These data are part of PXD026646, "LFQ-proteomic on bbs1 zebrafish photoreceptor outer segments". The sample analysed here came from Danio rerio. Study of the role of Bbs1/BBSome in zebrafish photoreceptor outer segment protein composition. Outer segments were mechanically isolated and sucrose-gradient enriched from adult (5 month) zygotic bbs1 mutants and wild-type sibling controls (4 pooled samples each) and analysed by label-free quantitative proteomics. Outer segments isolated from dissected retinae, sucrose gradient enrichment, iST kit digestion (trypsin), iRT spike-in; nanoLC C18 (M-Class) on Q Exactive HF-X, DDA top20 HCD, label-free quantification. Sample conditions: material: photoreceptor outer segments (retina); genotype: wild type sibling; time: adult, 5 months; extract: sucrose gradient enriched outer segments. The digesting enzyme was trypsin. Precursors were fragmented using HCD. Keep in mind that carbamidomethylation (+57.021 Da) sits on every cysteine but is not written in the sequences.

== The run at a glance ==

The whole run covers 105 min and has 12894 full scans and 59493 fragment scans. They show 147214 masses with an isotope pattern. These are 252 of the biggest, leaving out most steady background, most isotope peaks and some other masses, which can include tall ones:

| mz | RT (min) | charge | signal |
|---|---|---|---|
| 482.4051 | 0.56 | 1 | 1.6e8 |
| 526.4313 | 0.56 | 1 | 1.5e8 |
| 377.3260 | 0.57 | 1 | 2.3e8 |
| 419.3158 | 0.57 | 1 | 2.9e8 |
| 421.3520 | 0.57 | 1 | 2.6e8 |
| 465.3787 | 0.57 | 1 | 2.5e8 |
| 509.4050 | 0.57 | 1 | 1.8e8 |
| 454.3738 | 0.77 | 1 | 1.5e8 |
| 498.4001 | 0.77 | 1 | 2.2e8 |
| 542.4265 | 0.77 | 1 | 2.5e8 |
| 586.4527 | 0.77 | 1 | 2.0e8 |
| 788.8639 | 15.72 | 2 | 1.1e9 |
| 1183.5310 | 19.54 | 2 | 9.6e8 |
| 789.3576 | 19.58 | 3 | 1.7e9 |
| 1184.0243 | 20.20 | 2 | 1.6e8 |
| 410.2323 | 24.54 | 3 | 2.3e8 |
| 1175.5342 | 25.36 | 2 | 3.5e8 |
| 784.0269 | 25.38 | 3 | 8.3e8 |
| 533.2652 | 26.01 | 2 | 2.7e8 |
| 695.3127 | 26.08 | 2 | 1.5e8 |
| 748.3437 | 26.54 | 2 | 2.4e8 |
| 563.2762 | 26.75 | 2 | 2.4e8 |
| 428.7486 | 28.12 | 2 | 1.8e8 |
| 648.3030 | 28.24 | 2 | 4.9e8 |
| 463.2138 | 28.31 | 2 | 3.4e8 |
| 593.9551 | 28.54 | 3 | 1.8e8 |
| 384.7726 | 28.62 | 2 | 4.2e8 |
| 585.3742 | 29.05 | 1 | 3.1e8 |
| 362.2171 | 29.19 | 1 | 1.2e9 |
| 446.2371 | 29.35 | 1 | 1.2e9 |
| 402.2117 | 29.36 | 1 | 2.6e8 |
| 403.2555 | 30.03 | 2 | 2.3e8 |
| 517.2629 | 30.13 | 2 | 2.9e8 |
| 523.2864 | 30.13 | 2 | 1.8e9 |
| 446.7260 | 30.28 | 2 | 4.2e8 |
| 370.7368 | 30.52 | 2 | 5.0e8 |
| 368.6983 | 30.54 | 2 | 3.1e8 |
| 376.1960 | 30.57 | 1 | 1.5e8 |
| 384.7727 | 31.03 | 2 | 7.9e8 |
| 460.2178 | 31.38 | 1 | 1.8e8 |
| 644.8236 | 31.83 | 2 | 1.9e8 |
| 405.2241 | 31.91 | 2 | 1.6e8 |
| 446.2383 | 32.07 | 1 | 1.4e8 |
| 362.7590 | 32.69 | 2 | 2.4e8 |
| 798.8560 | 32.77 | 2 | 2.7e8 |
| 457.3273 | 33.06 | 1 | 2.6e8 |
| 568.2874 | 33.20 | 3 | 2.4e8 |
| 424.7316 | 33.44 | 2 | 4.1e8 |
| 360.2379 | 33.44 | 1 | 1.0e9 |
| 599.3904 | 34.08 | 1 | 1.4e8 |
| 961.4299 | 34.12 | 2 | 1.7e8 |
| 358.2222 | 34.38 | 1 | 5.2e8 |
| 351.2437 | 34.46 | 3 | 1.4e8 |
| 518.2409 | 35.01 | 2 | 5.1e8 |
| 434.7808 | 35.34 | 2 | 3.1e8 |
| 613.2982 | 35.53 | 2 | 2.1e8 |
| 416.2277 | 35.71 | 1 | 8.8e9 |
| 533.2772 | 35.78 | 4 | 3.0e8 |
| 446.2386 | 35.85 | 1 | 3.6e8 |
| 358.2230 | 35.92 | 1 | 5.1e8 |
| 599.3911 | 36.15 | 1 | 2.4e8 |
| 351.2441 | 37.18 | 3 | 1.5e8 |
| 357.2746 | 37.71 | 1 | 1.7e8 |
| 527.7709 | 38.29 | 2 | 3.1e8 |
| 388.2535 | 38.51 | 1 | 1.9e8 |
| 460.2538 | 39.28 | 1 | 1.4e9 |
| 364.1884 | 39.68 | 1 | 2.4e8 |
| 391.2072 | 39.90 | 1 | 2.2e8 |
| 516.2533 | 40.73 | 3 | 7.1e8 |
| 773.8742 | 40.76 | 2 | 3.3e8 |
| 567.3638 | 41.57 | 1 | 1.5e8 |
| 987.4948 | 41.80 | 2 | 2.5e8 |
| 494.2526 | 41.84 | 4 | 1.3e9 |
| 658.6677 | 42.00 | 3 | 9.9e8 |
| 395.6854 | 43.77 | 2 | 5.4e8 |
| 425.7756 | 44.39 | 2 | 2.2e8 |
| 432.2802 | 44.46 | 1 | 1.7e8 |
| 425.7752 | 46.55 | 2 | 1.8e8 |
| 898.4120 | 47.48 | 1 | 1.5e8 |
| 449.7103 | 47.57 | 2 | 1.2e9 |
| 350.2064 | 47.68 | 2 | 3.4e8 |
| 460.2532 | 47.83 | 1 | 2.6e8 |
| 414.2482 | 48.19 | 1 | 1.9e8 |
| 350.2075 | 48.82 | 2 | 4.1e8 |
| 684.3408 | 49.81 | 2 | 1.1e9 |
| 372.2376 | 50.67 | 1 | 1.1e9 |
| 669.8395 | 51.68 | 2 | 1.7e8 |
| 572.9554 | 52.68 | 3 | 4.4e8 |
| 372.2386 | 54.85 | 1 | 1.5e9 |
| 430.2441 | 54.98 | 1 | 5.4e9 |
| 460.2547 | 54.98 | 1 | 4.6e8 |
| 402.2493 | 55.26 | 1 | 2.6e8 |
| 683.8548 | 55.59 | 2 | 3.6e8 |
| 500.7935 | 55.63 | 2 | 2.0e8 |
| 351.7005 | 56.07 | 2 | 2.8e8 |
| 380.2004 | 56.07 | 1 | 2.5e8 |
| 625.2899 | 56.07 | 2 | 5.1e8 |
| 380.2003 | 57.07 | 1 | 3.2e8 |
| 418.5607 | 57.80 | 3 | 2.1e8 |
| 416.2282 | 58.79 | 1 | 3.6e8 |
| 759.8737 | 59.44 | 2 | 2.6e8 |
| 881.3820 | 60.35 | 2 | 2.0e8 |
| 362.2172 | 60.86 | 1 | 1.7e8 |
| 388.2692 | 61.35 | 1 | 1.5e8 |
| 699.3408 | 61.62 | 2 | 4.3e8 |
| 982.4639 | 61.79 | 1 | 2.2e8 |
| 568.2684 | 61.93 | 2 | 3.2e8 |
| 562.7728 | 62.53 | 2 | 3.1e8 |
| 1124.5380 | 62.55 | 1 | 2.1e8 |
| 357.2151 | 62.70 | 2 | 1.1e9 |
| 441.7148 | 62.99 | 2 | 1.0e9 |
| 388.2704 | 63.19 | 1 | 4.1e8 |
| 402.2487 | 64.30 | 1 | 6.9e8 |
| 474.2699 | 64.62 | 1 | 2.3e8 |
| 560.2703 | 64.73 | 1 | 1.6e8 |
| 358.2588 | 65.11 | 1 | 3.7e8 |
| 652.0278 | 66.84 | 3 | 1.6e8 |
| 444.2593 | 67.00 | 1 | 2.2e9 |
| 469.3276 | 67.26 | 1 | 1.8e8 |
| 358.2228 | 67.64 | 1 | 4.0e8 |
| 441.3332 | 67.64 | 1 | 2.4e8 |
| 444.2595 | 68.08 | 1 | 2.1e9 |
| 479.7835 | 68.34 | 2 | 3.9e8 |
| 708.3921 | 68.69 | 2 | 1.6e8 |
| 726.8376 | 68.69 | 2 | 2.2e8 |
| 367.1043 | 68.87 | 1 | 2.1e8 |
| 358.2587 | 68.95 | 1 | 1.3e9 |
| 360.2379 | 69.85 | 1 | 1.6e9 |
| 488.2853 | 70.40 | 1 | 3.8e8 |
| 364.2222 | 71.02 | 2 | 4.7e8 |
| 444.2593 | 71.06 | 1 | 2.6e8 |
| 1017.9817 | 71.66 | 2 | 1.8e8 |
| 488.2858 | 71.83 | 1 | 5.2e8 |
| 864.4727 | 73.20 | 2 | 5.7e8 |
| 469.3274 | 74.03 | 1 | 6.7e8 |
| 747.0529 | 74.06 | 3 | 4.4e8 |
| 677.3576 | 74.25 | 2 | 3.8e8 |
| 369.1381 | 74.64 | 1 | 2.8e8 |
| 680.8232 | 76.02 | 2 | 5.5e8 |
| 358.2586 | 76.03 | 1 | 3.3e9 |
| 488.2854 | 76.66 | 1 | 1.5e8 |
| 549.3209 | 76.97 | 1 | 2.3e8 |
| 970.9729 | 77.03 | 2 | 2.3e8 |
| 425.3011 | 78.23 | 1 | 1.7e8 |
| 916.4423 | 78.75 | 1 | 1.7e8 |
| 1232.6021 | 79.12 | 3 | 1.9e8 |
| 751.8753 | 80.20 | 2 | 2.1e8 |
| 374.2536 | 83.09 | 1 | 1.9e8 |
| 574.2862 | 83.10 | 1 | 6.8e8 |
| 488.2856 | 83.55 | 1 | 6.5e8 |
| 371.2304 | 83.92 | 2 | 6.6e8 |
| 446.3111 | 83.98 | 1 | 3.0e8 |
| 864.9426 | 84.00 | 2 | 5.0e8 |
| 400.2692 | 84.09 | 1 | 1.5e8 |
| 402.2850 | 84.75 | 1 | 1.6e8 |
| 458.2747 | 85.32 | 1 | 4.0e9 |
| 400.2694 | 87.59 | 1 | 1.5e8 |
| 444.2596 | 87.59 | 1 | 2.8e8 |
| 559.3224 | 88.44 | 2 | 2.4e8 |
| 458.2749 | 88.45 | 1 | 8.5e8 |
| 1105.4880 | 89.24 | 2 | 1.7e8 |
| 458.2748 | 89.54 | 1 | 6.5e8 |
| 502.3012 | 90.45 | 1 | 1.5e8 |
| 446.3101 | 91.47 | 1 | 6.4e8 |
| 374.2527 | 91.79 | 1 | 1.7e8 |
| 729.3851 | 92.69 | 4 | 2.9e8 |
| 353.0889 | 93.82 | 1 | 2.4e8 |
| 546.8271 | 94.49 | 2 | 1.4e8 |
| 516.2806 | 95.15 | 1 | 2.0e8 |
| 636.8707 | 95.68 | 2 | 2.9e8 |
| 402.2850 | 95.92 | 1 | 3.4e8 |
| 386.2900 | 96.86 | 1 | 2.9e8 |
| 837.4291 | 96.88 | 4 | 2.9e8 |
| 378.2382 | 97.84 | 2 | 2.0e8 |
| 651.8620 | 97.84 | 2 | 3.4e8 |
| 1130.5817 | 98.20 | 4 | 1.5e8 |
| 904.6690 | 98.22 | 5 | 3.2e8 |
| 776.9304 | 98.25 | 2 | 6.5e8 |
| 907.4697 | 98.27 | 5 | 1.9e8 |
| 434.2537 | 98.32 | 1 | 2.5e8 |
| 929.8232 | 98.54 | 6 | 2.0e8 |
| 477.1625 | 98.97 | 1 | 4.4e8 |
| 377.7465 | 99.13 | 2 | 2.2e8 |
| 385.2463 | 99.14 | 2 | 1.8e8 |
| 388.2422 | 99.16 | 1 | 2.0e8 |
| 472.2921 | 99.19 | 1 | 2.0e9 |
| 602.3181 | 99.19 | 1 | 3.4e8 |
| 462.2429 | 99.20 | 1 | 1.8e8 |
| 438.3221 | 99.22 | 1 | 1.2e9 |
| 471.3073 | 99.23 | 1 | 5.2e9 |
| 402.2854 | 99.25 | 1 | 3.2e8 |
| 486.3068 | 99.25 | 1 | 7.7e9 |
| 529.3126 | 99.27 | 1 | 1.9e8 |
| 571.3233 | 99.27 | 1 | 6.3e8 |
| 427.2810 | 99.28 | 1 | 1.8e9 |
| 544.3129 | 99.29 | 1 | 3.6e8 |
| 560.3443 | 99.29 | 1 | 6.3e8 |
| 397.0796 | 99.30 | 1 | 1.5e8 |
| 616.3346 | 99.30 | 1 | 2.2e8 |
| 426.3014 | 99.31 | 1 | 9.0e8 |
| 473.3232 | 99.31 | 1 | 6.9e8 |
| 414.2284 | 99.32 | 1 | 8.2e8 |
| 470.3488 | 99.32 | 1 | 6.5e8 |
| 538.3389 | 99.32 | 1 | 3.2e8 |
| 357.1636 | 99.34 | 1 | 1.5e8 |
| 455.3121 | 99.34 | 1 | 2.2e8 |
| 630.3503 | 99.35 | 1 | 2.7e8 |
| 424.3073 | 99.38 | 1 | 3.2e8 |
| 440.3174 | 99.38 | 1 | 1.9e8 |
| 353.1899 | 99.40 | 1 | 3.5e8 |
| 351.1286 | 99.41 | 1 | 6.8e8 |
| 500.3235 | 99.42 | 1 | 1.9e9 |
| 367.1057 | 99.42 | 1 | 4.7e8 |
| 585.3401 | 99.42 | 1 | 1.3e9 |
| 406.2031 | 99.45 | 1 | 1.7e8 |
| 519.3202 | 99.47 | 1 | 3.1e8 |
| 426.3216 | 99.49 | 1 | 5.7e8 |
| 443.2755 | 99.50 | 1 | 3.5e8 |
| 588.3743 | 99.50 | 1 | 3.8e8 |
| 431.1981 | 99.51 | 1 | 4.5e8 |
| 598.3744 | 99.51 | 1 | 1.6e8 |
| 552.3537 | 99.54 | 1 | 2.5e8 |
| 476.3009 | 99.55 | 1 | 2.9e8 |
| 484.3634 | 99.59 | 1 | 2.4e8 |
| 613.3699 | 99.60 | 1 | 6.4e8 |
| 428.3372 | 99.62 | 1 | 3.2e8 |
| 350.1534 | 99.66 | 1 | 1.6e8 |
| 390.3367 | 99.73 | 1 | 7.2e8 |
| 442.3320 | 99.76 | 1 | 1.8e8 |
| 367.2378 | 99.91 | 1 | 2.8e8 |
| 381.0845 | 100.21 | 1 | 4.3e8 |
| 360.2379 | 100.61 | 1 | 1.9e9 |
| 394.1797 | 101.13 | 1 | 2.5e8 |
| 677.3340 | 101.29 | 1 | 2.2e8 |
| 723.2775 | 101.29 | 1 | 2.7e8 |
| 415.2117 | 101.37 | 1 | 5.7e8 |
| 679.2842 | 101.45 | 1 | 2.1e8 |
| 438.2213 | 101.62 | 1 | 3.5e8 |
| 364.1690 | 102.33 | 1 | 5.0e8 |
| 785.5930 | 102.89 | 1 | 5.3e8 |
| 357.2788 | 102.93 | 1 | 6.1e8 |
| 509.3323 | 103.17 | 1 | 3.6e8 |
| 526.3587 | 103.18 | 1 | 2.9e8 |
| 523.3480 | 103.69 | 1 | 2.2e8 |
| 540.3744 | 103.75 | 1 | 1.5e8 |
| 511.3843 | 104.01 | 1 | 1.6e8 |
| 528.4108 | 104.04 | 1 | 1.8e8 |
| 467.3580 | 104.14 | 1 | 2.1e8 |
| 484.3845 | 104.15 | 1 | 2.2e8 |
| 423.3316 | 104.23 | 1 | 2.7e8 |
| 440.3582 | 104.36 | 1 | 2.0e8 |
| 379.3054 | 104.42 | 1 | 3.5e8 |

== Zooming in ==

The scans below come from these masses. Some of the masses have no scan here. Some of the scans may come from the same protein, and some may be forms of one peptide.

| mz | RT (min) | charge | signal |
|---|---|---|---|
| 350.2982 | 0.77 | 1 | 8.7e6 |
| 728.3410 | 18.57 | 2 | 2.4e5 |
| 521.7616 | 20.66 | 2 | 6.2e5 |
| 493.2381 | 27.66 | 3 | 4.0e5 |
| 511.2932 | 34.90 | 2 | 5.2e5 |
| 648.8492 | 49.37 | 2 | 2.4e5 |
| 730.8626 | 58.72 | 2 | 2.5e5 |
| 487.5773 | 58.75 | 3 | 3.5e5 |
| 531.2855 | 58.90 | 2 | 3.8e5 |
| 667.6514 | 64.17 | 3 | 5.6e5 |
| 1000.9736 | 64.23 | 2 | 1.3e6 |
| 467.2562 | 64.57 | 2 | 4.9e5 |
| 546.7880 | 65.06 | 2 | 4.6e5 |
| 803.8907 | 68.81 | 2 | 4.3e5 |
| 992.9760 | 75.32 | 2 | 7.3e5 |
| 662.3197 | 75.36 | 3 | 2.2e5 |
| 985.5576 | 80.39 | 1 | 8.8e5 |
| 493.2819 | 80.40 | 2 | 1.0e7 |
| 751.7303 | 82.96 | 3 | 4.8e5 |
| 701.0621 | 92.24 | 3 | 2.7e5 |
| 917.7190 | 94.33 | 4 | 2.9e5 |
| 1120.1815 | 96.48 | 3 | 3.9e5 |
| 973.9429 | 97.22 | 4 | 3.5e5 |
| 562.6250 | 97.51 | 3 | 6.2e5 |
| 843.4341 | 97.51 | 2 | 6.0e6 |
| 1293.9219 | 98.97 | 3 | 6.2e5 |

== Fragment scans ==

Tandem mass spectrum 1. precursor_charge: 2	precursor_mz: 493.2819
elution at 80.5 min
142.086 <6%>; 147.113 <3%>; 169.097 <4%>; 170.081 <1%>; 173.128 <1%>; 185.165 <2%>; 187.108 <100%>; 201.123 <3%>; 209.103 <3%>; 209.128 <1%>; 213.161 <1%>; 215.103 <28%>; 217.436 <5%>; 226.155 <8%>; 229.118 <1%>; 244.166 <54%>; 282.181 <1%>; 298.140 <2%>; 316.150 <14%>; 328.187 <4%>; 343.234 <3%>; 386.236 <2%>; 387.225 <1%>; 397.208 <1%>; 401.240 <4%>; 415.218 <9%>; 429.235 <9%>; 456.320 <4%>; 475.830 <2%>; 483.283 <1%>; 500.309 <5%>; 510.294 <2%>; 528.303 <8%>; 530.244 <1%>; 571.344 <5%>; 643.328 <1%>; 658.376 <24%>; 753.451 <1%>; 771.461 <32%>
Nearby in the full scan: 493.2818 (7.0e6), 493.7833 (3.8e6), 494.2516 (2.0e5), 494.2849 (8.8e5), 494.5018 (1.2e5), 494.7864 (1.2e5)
Fragment assignments:
* 147.11 = y1
* 173.13 = int(LS-CO)
* 185.17 = int(VL-CO)
* 187.11 = a2
* 201.12 = int(LS)
* 213.16 = int(VL)
* 215.10 = b2
* 226.16 = y2-H2O
* 229.12 = int(DL)
* 244.17 = y2
* 298.14 = int(LSD-H2O)
* 316.15 = int(LSD)
* 328.19 = b3
* 343.23 = y3
* 386.24 = y7^2
* 387.23 = a4
* 397.21 = b4-H2O
* 415.22 = b4
* 429.24 = int(LSDL)
* 456.32 = y4
* 530.24 = b5
* 571.34 = y5
* 643.33 = b6
* 658.38 = y6
* 753.45 = y7-H2O
* 771.46 = y7
Suggested sequence: DVLSDLVPK (very high)

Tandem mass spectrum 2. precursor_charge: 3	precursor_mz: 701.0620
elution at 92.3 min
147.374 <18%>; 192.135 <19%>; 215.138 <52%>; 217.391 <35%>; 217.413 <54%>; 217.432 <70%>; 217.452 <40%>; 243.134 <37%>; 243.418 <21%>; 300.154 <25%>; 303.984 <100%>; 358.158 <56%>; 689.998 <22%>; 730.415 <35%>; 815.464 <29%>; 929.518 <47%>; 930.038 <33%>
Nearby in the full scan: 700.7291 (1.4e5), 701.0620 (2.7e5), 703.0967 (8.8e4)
Fragment assignments:
* 215.14 = a2
* 243.13 = b2
* 300.15 = int(DIA)
* 358.16 = b3
* 730.42 = y13^2
* 815.46 = y15^2
* 929.52 = y17^2
Suggested sequence: IEDIAVIQGDTALITRPFK as its M+1 isotope (low)

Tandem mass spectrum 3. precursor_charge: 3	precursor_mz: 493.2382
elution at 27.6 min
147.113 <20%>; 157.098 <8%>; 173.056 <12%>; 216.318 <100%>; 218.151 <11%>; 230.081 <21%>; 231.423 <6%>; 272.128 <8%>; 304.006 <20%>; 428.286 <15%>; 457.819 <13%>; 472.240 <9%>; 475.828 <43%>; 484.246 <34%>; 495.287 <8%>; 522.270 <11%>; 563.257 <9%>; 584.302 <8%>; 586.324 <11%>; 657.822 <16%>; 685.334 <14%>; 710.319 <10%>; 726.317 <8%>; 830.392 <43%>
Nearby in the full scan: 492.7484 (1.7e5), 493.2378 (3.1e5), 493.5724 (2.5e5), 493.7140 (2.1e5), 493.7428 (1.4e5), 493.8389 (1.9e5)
Fragment assignments:
* 147.11 = y1
* 218.15 = y2
* 428.29 = y4
* 484.25 = y9^2
* 584.30 = y11^2
* 657.82 = y12^2
Suggested sequence: YM[+15.9949]SIHGSEEPIAK (very high)

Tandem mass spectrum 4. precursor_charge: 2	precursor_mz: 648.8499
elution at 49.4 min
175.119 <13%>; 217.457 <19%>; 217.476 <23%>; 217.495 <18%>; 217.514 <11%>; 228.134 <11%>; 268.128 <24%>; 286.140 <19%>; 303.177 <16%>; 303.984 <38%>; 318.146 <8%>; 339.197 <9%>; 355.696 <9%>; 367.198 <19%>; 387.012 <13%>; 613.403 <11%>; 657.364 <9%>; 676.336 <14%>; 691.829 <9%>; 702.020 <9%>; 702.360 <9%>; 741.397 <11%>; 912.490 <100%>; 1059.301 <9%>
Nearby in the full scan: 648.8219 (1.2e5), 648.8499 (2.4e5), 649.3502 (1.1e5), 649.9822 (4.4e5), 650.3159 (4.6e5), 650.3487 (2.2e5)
Fragment assignments:
* 175.12 = y1
* 228.13 = int(LN)
* 268.13 = b3-H2O
* 286.14 = b3
* 303.18 = y2
* 367.20 = b4-H2O
* 702.36 = y6
* 912.49 = y8
Suggested sequence: SPTVPLNVADQR (high)

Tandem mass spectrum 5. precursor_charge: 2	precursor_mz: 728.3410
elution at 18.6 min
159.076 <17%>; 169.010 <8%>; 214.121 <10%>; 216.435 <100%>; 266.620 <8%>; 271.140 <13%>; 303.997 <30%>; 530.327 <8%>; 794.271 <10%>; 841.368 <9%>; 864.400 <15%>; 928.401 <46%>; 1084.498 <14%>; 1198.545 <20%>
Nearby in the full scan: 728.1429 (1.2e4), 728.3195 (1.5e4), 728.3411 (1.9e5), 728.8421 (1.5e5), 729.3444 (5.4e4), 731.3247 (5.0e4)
Fragment assignments:
* 159.08 = b2
* 271.14 = int(VNG)
* 841.37 = y8
* 864.40 = y9-CH4SO
* 928.40 = y9
* 1084.50 = y11
* 1198.55 = y12
Suggested sequence: SAVNGVSM[+15.9949]STNGTSK (high)

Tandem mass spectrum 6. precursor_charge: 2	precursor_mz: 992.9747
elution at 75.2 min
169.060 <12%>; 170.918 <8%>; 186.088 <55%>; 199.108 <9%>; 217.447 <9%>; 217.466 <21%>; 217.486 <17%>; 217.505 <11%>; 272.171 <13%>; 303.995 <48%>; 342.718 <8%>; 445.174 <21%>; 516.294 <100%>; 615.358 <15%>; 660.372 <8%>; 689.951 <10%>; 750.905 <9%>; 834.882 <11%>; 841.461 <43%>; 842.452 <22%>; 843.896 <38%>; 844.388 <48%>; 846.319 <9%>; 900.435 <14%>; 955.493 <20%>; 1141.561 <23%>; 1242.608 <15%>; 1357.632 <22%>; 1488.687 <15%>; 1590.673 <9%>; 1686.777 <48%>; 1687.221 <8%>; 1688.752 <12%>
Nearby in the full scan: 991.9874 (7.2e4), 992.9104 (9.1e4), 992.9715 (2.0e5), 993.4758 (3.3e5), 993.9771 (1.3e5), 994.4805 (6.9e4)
Fragment assignments:
* 169.06 = b2-NH3
* 186.09 = b2
* 199.11 = int(PT)
* 272.17 = y2
* 445.17 = int(PTMD)
* 516.29 = y4
* 615.36 = y5
* 834.88 = y15-H2O^2
* 841.46 = y7
* 843.90 = y15^2
* 844.39 = b8
* 900.44 = y16^2
* 955.49 = y8
* 1141.56 = y10
* 1242.61 = y11
* 1357.63 = y12
* 1488.69 = y13
* 1686.78 = y15
Suggested sequence: ANIPTMDTGENPEVPFPR (very high)

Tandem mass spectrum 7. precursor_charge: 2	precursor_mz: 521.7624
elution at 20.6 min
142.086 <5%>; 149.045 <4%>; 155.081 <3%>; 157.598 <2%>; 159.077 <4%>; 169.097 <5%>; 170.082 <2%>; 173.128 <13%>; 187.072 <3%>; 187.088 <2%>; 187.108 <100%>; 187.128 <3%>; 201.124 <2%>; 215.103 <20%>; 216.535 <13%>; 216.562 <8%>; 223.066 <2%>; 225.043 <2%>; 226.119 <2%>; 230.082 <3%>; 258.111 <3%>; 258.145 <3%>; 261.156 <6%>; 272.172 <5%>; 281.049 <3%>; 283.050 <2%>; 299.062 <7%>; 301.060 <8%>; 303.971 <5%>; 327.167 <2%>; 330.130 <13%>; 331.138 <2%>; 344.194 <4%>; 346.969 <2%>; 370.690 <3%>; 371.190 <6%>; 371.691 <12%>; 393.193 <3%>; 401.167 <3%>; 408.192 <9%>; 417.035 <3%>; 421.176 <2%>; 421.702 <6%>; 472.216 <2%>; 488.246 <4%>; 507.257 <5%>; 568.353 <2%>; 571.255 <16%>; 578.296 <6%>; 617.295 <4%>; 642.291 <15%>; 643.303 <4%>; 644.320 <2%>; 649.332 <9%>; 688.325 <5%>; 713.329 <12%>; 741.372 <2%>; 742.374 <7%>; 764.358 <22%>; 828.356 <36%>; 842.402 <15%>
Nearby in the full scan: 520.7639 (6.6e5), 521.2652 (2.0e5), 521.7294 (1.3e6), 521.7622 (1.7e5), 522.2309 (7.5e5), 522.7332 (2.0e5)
Fragment assignments:
* 173.13 = a2
* 201.12 = b2
* 258.15 = b3
* 272.17 = y2
* 393.19 = y7^2
* 421.70 = y8^2
* 488.25 = y4
* 617.30 = y5
* 688.33 = y6
* 842.40 = y8
Suggested sequence: TVGPAESEPR (high)
Probable co-eluting peptide: DVDAAYM[+15.9949]NK/2 at m/z 521.73, with b2 215.10, y2 261.16, b3 330.13, b4 401.17, y3 408.19, y4 571.26, y5 642.29, y6 713.33, y7 828.36

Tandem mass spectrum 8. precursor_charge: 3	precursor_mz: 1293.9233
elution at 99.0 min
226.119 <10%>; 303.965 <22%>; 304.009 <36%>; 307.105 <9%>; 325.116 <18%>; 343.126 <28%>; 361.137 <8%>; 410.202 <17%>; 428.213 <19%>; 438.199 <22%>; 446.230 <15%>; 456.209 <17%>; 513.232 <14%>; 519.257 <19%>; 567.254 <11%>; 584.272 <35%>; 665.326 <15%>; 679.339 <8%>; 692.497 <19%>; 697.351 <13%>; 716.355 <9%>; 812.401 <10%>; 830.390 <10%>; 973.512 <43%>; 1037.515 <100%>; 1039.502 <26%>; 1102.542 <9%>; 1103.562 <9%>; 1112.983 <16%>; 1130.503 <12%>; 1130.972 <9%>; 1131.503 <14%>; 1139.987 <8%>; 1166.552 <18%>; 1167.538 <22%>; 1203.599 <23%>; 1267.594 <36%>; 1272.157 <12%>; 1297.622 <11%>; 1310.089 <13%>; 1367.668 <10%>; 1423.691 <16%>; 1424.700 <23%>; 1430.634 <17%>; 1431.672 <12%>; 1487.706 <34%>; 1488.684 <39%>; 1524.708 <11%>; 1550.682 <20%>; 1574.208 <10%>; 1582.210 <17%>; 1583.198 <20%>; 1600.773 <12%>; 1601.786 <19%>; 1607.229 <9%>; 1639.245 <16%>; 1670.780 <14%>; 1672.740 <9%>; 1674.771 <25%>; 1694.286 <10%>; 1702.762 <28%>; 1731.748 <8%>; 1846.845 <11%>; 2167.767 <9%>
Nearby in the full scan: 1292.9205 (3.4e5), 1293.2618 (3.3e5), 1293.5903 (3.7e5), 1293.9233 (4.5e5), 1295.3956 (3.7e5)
Fragment assignments:
* 226.12 = int(PQ)
* 343.13 = b4-H2O
* 361.14 = b4
* 456.21 = b5-H2O
* 513.23 = b6-H2O
* 519.26 = y8^2
* 584.27 = b7-H2O
* 665.33 = y5
* 697.35 = b8-H2O
* 812.40 = y6
* 830.39 = b9
* 973.51 = y8-CH4SO
* 1037.52 = y8
* 1130.50 = b21-H2O^2
* 1130.97 = b21-NH3^2
* 1166.55 = y9
* 1203.60 = y10-CH4SO
* 1267.59 = y10
* 1310.09 = y21^2
* 1423.69 = y12-CH4SO
* 1424.70 = y12-CH4SO+i
* 1430.63 = y11
* 1487.71 = y12
* 1524.71 = y25^2
* 1582.21 = y26^2
* 1600.77 = y13
* 1601.79 = y13+i
* 1607.23 = b29^2
* 1670.78 = y29-CH4SO^2
* 1702.76 = y29^2
* 1846.85 = y15
Suggested sequence: EGSSIGAIDSNLDWSHNFTN[+0.9840]MLGYTEPQFTELM[+15.9949]R as its M+2 isotope (moderate) or EGSSIGAIDSNLDWSHN[+0.9840]FTNMLGYTEPQFTELM[+15.9949]R as its M+2 isotope (very low)

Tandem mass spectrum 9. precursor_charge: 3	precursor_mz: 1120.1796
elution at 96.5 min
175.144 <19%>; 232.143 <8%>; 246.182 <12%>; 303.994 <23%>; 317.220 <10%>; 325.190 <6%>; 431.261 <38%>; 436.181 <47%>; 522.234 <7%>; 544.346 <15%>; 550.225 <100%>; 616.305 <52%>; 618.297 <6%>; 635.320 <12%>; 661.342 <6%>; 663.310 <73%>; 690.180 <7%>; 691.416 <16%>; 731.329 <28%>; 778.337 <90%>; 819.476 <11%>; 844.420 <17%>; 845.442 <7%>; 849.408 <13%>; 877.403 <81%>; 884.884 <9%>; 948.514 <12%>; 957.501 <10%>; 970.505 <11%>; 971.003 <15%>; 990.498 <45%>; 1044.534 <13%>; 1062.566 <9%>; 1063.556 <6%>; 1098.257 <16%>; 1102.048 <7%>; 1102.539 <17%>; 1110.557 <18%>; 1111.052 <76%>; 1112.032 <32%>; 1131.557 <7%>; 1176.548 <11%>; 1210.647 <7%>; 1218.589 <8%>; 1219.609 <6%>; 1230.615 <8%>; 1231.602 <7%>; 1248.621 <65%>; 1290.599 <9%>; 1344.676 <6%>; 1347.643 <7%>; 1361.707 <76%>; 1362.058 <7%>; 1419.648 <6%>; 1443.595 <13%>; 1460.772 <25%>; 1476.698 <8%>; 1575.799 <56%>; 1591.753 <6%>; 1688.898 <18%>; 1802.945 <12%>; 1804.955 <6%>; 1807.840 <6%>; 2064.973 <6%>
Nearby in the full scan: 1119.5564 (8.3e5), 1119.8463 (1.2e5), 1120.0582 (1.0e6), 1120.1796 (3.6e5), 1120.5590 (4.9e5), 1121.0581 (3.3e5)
Fragment assignments:
* 232.14 = y2
* 616.31 = y6
* 661.34 = b5
* 731.33 = y7
* 844.42 = y8
* 957.50 = y9
* 1044.53 = y10
* 1131.56 = y11
* 1218.59 = y12
* 1347.64 = y13
* 1419.65 = b24^2
* 1443.60 = b11
* 1476.70 = y14
Suggested sequence: RTQQFFDEM[+15.9949]EDPNLLEESSSLLDPSEAGR as its M+2 isotope (moderate) or RTQQFFDEM[+15.9949]EDPN[+0.9840]LLEESSSLLDPSEAGR as its M+1 isotope (very low)
The extra dalton could be deamidation or an isotope peak.

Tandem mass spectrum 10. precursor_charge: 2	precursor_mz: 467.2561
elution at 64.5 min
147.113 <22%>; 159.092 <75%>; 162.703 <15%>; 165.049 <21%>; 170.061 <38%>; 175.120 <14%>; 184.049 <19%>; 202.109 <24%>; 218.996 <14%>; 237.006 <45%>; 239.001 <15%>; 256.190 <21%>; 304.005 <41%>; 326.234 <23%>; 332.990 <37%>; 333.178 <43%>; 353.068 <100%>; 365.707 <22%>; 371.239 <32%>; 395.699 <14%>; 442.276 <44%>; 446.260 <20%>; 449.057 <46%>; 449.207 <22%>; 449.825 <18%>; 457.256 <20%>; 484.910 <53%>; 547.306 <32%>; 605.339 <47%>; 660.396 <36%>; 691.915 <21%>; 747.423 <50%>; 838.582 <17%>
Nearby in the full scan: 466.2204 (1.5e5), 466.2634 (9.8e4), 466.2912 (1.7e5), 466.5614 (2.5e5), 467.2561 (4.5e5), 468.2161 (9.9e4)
Fragment assignments:
* 147.11 = y1
* 159.09 = Imm-W
* 333.18 = y3
* 365.71 = y7-NH3^2
* 446.26 = y4
* 547.31 = y5
* 660.40 = y6
* 747.42 = y7
Suggested sequence: WSLTIADK (very high)

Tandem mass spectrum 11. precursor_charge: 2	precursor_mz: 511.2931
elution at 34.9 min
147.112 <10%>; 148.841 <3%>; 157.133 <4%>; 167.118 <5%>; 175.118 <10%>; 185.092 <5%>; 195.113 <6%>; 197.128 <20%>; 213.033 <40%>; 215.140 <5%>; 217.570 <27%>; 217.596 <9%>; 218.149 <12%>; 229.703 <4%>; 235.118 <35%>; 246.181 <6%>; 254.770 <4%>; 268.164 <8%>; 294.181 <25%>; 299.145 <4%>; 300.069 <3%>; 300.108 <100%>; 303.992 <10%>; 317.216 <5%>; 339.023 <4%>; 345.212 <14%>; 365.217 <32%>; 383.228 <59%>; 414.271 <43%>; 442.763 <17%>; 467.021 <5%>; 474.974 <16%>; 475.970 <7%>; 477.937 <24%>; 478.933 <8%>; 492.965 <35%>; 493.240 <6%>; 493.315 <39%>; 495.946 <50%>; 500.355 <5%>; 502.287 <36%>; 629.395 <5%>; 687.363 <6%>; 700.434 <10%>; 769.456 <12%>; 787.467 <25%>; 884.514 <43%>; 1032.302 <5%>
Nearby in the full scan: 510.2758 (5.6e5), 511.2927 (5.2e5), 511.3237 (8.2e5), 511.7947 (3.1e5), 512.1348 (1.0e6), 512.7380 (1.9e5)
Fragment assignments:
* 175.12 = y1
* 235.12 = b2
* 442.76 = y8^2
* 500.36 = y4
* 502.29 = parent-H2O^2
* 629.40 = y5
* 700.43 = y6
* 769.46 = y7-H2O
* 787.47 = y7
* 884.51 = y8
Suggested sequence: HPSAELLVR (very high)

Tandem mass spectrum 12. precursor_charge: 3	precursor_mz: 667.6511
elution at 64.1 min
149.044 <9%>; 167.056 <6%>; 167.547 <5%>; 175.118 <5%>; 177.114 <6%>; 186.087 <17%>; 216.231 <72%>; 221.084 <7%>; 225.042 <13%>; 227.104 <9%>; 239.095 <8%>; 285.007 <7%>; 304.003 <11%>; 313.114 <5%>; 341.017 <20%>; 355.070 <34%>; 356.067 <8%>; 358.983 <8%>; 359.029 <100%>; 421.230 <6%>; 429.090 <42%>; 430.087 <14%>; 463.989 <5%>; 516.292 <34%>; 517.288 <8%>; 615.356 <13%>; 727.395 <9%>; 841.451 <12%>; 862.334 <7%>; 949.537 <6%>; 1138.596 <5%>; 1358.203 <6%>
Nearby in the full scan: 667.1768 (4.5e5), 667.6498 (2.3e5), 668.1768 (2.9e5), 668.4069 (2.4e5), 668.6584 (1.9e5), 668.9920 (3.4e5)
Relative to scan 6, this peptide measures about 16.00 Da heavier. Shared peaks include that scan's b2, y4, y5 and y7.
Fragment assignments:
* 175.12 = y1
* 186.09 = b2
* 421.23 = y7^2
* 516.29 = y4
* 615.36 = y5
* 841.45 = y7
Suggested sequence: ANIPTM[+15.9949]DTGENPEVPFPR (high)

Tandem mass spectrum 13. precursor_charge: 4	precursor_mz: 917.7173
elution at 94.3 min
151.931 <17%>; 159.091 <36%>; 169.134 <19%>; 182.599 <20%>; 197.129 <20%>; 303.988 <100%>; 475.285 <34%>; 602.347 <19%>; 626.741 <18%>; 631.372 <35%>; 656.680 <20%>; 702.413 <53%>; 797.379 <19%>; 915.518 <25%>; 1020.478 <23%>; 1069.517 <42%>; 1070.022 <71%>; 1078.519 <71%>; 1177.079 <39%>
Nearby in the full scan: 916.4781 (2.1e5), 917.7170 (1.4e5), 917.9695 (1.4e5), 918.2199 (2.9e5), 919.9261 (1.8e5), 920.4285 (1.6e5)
Fragment assignments:
* 159.09 = Imm-W
* 169.13 = int(VP-CO)
* 197.13 = int(VP)
* 475.29 = y4
* 631.37 = y6
* 702.41 = y7
* 915.52 = y9
* 1020.48 = b20-NH3^2
* 1069.52 = b21-H2O^2
* 1070.02 = b21-NH3^2
* 1078.52 = b21^2
Suggested sequence: LGIHASSFNGYILGEHGDTSVPVWSGANVAGVSLQK (low)

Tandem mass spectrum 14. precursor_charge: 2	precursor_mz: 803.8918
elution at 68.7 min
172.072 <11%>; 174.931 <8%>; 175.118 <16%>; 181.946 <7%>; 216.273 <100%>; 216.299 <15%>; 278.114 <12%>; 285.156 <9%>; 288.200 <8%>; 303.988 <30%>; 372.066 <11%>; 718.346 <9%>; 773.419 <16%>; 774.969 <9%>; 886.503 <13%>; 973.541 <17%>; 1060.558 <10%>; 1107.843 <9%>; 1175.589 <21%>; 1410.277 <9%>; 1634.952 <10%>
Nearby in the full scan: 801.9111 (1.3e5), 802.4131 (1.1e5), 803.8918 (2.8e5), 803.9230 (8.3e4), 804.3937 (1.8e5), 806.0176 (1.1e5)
Fragment assignments:
* 172.07 = b2
* 175.12 = y1
* 285.16 = b3
* 288.20 = y2
* 718.35 = y12^2
* 773.42 = y6
* 886.50 = y7
* 973.54 = y8
* 1060.56 = y9
* 1175.59 = y10
Suggested sequence: GNLM[+15.9949]DSSIEQDLIR (very high)

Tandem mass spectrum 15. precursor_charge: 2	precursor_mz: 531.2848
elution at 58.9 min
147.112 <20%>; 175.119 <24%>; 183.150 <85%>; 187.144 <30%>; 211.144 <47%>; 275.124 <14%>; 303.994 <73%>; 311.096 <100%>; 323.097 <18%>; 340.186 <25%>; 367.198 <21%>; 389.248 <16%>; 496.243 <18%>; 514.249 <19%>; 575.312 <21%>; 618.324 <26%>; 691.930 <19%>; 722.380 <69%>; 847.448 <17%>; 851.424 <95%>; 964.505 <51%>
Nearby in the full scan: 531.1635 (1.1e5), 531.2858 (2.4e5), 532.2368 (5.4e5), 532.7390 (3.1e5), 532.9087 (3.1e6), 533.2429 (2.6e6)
Fragment assignments:
* 175.12 = y1
* 183.15 = a2
* 211.14 = b2
* 340.19 = b3
* 575.31 = y5
* 722.38 = y6
* 851.42 = y7
* 964.51 = y8
Suggested sequence: PLEFTVAER (very high)

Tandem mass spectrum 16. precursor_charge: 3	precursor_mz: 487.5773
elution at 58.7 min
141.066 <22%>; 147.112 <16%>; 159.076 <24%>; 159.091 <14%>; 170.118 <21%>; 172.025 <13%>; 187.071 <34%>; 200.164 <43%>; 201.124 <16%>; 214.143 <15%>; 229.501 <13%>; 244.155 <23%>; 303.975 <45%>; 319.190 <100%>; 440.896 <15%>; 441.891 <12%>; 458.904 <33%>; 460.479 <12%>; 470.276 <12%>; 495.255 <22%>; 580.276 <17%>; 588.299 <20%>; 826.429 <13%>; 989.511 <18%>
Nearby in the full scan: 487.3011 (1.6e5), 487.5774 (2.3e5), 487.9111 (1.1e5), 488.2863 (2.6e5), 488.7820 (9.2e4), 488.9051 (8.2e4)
Fragment assignments:
* 147.11 = y1
* 159.08 = a2
* 159.09 = Imm-W
* 187.07 = b2
* 495.26 = y8^2
* 588.30 = y9^2
* 826.43 = y7
* 989.51 = y8
Suggested sequence: GEVWYDVHSLQK (high)

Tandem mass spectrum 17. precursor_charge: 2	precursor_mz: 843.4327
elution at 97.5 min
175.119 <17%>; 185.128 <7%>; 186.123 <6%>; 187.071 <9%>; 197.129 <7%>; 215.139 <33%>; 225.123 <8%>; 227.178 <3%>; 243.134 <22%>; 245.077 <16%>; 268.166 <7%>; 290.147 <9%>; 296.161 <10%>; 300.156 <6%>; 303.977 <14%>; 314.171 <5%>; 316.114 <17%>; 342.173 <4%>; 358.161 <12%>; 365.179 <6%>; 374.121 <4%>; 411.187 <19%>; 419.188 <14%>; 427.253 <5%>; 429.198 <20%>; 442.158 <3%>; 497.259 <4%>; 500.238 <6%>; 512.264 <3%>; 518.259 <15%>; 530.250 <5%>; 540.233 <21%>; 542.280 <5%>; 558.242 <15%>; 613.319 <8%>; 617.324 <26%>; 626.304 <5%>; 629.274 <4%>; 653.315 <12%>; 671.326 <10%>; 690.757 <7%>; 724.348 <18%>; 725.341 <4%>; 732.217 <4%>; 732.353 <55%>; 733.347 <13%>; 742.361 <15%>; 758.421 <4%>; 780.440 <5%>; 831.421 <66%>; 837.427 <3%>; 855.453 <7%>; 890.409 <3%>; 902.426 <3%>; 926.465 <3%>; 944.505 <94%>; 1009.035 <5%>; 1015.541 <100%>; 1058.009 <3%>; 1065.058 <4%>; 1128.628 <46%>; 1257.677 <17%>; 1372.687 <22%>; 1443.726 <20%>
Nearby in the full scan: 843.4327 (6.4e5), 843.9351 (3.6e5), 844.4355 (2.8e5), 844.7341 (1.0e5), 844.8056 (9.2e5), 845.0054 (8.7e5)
Fragment assignments:
* 175.12 = y1
* 185.13 = int(LA)
* 187.07 = int(AD)
* 215.14 = a2
* 225.12 = b2-H2O
* 243.13 = b2
* 245.08 = int(DE)
* 290.15 = y2
* 296.16 = b3-H2O
* 300.16 = int(LAD)
* 314.17 = b3
* 316.11 = int(ADE)
* 358.16 = int(DEL)
* 411.19 = b4-H2O
* 419.19 = y3
* 427.25 = int(ELAL)
* 429.20 = b4
* 518.26 = y4
* 540.23 = b5-H2O
* 558.24 = b5
* 617.32 = y5
* 653.32 = b6-H2O
* 671.33 = b6
* 724.35 = b7-H2O
* 732.35 = y6
* 742.36 = b7
* 831.42 = y7
* 837.43 = b8-H2O
* 855.45 = b8
* 944.51 = y8
* 1015.54 = y9
* 1128.63 = y10
* 1257.68 = y11
* 1372.69 = y12
* 1443.73 = y13
Suggested sequence: ELADELALVDVVEDR (very high)

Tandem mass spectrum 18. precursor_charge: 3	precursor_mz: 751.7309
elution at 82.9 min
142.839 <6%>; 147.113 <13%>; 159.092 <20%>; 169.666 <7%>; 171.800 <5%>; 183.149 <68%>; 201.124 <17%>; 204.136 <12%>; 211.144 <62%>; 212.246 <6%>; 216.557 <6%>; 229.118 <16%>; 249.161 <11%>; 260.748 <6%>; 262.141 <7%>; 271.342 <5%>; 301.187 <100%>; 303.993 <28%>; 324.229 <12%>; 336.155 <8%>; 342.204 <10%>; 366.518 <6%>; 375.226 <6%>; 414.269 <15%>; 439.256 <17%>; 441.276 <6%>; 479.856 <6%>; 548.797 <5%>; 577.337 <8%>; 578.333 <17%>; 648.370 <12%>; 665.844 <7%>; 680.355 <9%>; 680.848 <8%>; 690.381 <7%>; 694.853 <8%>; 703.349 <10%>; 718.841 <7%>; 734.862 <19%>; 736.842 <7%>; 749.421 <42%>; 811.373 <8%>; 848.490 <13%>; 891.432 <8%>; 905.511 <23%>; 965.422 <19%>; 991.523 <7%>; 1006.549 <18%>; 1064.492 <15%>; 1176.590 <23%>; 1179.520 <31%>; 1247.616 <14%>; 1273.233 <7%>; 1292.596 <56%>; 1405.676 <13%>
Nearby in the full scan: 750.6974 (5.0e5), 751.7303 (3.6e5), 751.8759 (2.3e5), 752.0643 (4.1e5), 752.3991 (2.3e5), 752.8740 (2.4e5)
Fragment assignments:
* 147.11 = y1
* 201.12 = a2
* 204.14 = y2
* 229.12 = b2
* 301.19 = y3
* 336.16 = int(TAY)
* 342.20 = b3
* 414.27 = y4
* 441.28 = b4
* 577.34 = y5
* 578.33 = b5
* 648.37 = y6
* 665.84 = b13-H2O^2
* 680.85 = y14-H2O^2
* 703.35 = b14^2
* 749.42 = y7
* 848.49 = y8
* 905.51 = y9
* 1006.55 = y10
* 1176.59 = b11
* 1247.62 = b12
* 1405.68 = b14
Suggested sequence: DLLVHPVTDEGATGVTAYLPGK (very high)
Probable co-eluting peptide: PIIDVENMTDLDK/2 at m/z 751.87, with b2 211.14, y2 262.14, b3 324.23, y3 375.23, b4 439.26, y8 965.42, y9 1064.49, y10 1179.52

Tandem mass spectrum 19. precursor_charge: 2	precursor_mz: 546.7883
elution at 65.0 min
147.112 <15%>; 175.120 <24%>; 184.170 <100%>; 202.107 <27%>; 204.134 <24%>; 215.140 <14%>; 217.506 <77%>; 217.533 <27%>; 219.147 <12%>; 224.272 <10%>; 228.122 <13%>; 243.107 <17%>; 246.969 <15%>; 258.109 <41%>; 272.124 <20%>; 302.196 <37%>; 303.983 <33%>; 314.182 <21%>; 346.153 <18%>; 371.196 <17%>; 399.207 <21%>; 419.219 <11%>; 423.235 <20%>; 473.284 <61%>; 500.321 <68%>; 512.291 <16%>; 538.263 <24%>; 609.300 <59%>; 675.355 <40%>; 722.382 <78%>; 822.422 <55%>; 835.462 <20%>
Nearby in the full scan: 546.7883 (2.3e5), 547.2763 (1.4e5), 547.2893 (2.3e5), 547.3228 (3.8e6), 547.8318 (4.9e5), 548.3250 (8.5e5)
Fragment assignments:
* 175.12 = y1
* 258.11 = b3
* 371.20 = b4
* 423.24 = y3
* 538.26 = y4
* 609.30 = y5
* 722.38 = y6
* 835.46 = y7
Suggested sequence: GAEILADTFR (very high)

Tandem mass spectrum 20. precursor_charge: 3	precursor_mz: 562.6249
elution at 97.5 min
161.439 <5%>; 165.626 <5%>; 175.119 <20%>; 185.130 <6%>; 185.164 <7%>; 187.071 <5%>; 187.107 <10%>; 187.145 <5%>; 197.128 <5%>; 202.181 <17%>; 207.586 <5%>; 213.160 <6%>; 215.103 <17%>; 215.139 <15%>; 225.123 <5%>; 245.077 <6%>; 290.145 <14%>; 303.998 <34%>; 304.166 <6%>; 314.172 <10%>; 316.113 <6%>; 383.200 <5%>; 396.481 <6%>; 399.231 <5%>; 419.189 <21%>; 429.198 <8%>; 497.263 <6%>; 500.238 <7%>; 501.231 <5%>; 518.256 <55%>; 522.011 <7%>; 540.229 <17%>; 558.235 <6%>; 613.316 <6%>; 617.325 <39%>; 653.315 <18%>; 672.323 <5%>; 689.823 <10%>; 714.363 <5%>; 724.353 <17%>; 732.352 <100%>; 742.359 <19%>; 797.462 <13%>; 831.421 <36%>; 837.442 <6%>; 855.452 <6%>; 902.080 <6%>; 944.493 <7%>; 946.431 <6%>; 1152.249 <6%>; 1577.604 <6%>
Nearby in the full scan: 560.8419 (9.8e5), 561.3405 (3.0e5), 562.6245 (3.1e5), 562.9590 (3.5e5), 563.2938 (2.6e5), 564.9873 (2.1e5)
Same neutral mass as scan 17, at another charge and at about the same time. Recurring here: that scan's b8, y1, y2, y3, y4, y5, y6 and y7.
Fragment assignments:
* 175.12 = y1
* 185.13 = int(LA)
* 185.16 = int(LV-CO)
* 187.07 = int(AD)
* 187.11 = int(VD-CO)
* 213.16 = int(LV)
* 215.10 = int(VD)
* 215.14 = a2
* 225.12 = b2-H2O
* 245.08 = int(DE)
* 290.15 = y2
* 314.17 = b3
* 316.11 = int(ADE)
* 419.19 = y3
* 429.20 = b4
* 501.23 = y4-NH3
* 518.26 = y4
* 540.23 = b5-H2O
* 558.24 = b5
* 617.33 = y5
* 653.32 = b6-H2O
* 714.36 = a7
* 724.35 = b7-H2O
* 732.35 = y6
* 742.36 = b7
* 831.42 = y7
* 837.44 = b8-H2O
* 855.45 = b8
Suggested sequence: ELADELALVDVVEDR (very high)

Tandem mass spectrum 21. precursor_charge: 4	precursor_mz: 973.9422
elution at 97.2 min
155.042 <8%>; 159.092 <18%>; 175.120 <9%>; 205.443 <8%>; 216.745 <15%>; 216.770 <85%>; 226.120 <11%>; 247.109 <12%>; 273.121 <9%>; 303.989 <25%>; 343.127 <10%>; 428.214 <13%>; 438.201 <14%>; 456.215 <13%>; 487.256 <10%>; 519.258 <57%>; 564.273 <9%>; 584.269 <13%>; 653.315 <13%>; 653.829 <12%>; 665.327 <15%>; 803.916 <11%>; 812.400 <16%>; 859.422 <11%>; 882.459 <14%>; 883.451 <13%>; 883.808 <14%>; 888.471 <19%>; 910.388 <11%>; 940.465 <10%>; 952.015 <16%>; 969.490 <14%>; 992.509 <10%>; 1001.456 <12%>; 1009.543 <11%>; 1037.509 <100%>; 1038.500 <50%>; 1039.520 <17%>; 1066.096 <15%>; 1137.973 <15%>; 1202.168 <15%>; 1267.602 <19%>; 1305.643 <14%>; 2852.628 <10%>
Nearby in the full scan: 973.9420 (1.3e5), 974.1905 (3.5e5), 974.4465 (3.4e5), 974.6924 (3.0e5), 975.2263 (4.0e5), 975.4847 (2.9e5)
Fragment assignments:
* 159.09 = Imm-W
* 175.12 = y1
* 343.13 = b4-H2O
* 456.22 = b5-H2O
* 487.26 = y8-CH4SO^2
* 519.26 = y8^2
* 564.27 = y4
* 584.27 = b7-H2O
* 665.33 = y5
* 812.40 = y6
* 940.47 = y7
* 1037.51 = y8
* 1137.97 = b21-H2O^2
* 1267.60 = y10
Suggested sequence: EGSSIGAIDSNLDWSHNFTNM[+15.9949]LGYTEPQFTELM[+15.9949]R (low)

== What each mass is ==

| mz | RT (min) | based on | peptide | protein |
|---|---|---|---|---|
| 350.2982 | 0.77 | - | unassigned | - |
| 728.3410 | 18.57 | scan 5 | SAVNGVSM[+15.9949]STNGTSK | elovl4b |
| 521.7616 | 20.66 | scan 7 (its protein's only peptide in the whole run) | TVGPAESEPR | reep6 (rests on one peptide) |
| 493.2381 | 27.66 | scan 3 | YM[+15.9949]SIHGSEEPIAK | znf346 |
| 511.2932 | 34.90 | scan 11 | HPSAELLVR | ganaba |
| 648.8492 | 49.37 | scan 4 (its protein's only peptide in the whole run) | SPTVPLNVADQR | slc12a2 (rests on one peptide) |
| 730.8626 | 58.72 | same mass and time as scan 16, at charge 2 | GEVWYDVHSLQK | ganaba |
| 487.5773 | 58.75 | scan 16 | GEVWYDVHSLQK | ganaba |
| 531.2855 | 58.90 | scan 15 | PLEFTVAER | txnrd2.2 |
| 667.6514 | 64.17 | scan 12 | ANIPTM[+15.9949]DTGENPEVPFPR | atp6v0a1b |
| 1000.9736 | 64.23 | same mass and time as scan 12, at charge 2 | ANIPTM[+15.9949]DTGENPEVPFPR | atp6v0a1b |
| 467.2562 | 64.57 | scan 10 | WSLTIADK | elovl4b |
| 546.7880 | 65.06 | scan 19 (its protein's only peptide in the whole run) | GAEILADTFR | ddah2 (rests on one peptide) |
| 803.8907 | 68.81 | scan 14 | GNLM[+15.9949]DSSIEQDLIR | bbs2 |
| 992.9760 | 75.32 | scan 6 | ANIPTMDTGENPEVPFPR | atp6v0a1b |
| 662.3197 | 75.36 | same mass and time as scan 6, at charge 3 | ANIPTMDTGENPEVPFPR | atp6v0a1b |
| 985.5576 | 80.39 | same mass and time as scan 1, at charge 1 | DVLSDLVPK | cs |
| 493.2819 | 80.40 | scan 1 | DVLSDLVPK | cs |
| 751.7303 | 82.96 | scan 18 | DLLVHPVTDEGATGVTAYLPGK | ganaba |
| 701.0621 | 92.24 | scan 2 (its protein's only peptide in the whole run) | IEDIAVIQGDTALITRPFK as its M+1 isotope (uncertain) | ddah2, if the peptide is right (rests on one peptide) |
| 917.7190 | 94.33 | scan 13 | LGIHASSFNGYILGEHGDTSVPVWSGANVAGVSLQK (uncertain) | ldhba, if the peptide is right |
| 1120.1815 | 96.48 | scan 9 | RTQQFFDEM[+15.9949]EDPNLLEESSSLLDPSEAGR as its M+2 isotope (uncertain) | atp6v0a1b |
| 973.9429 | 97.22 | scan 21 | EGSSIGAIDSNLDWSHNFTNM[+15.9949]LGYTEPQFTELM[+15.9949]R (uncertain) | cs, if the peptide is right |
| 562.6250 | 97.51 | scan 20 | ELADELALVDVVEDR | ldhba |
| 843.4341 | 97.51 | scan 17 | ELADELALVDVVEDR | ldhba |
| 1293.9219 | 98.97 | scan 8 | EGSSIGAIDSNLDWSHNFTN[+0.9840]MLGYTEPQFTELM[+15.9949]R as its M+2 isotope (uncertain) | cs |

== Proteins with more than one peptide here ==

- Scans 1 and 8: 2 peptides of Citrate synthase, mitochondrial (cs, Q7ZVY5). These scans cover residues 37-45 and 225-258 of its 468 residues. Scan 21 may belong here too.
- Scans 5 and 10: 2 peptides of Elongation of very long chain fatty acids protein 4 (elovl4b, Q6P978). These scans cover residues 17-24 and 270-284 of its 303 residues.
- Scans 6, 9 and 12: 2 peptides of V-type proton ATPase subunit a (atp6v0a1b, A0A8M3AYX3). These scans cover residues 75-92 and 134-162 of its 868 residues.
- Scans 11, 16 and 18: 3 peptides of Uncharacterized protein isoform X1 (ganaba, A0AC58JGY4). These scans cover residues 651-659 and 748-781 of its 986 residues.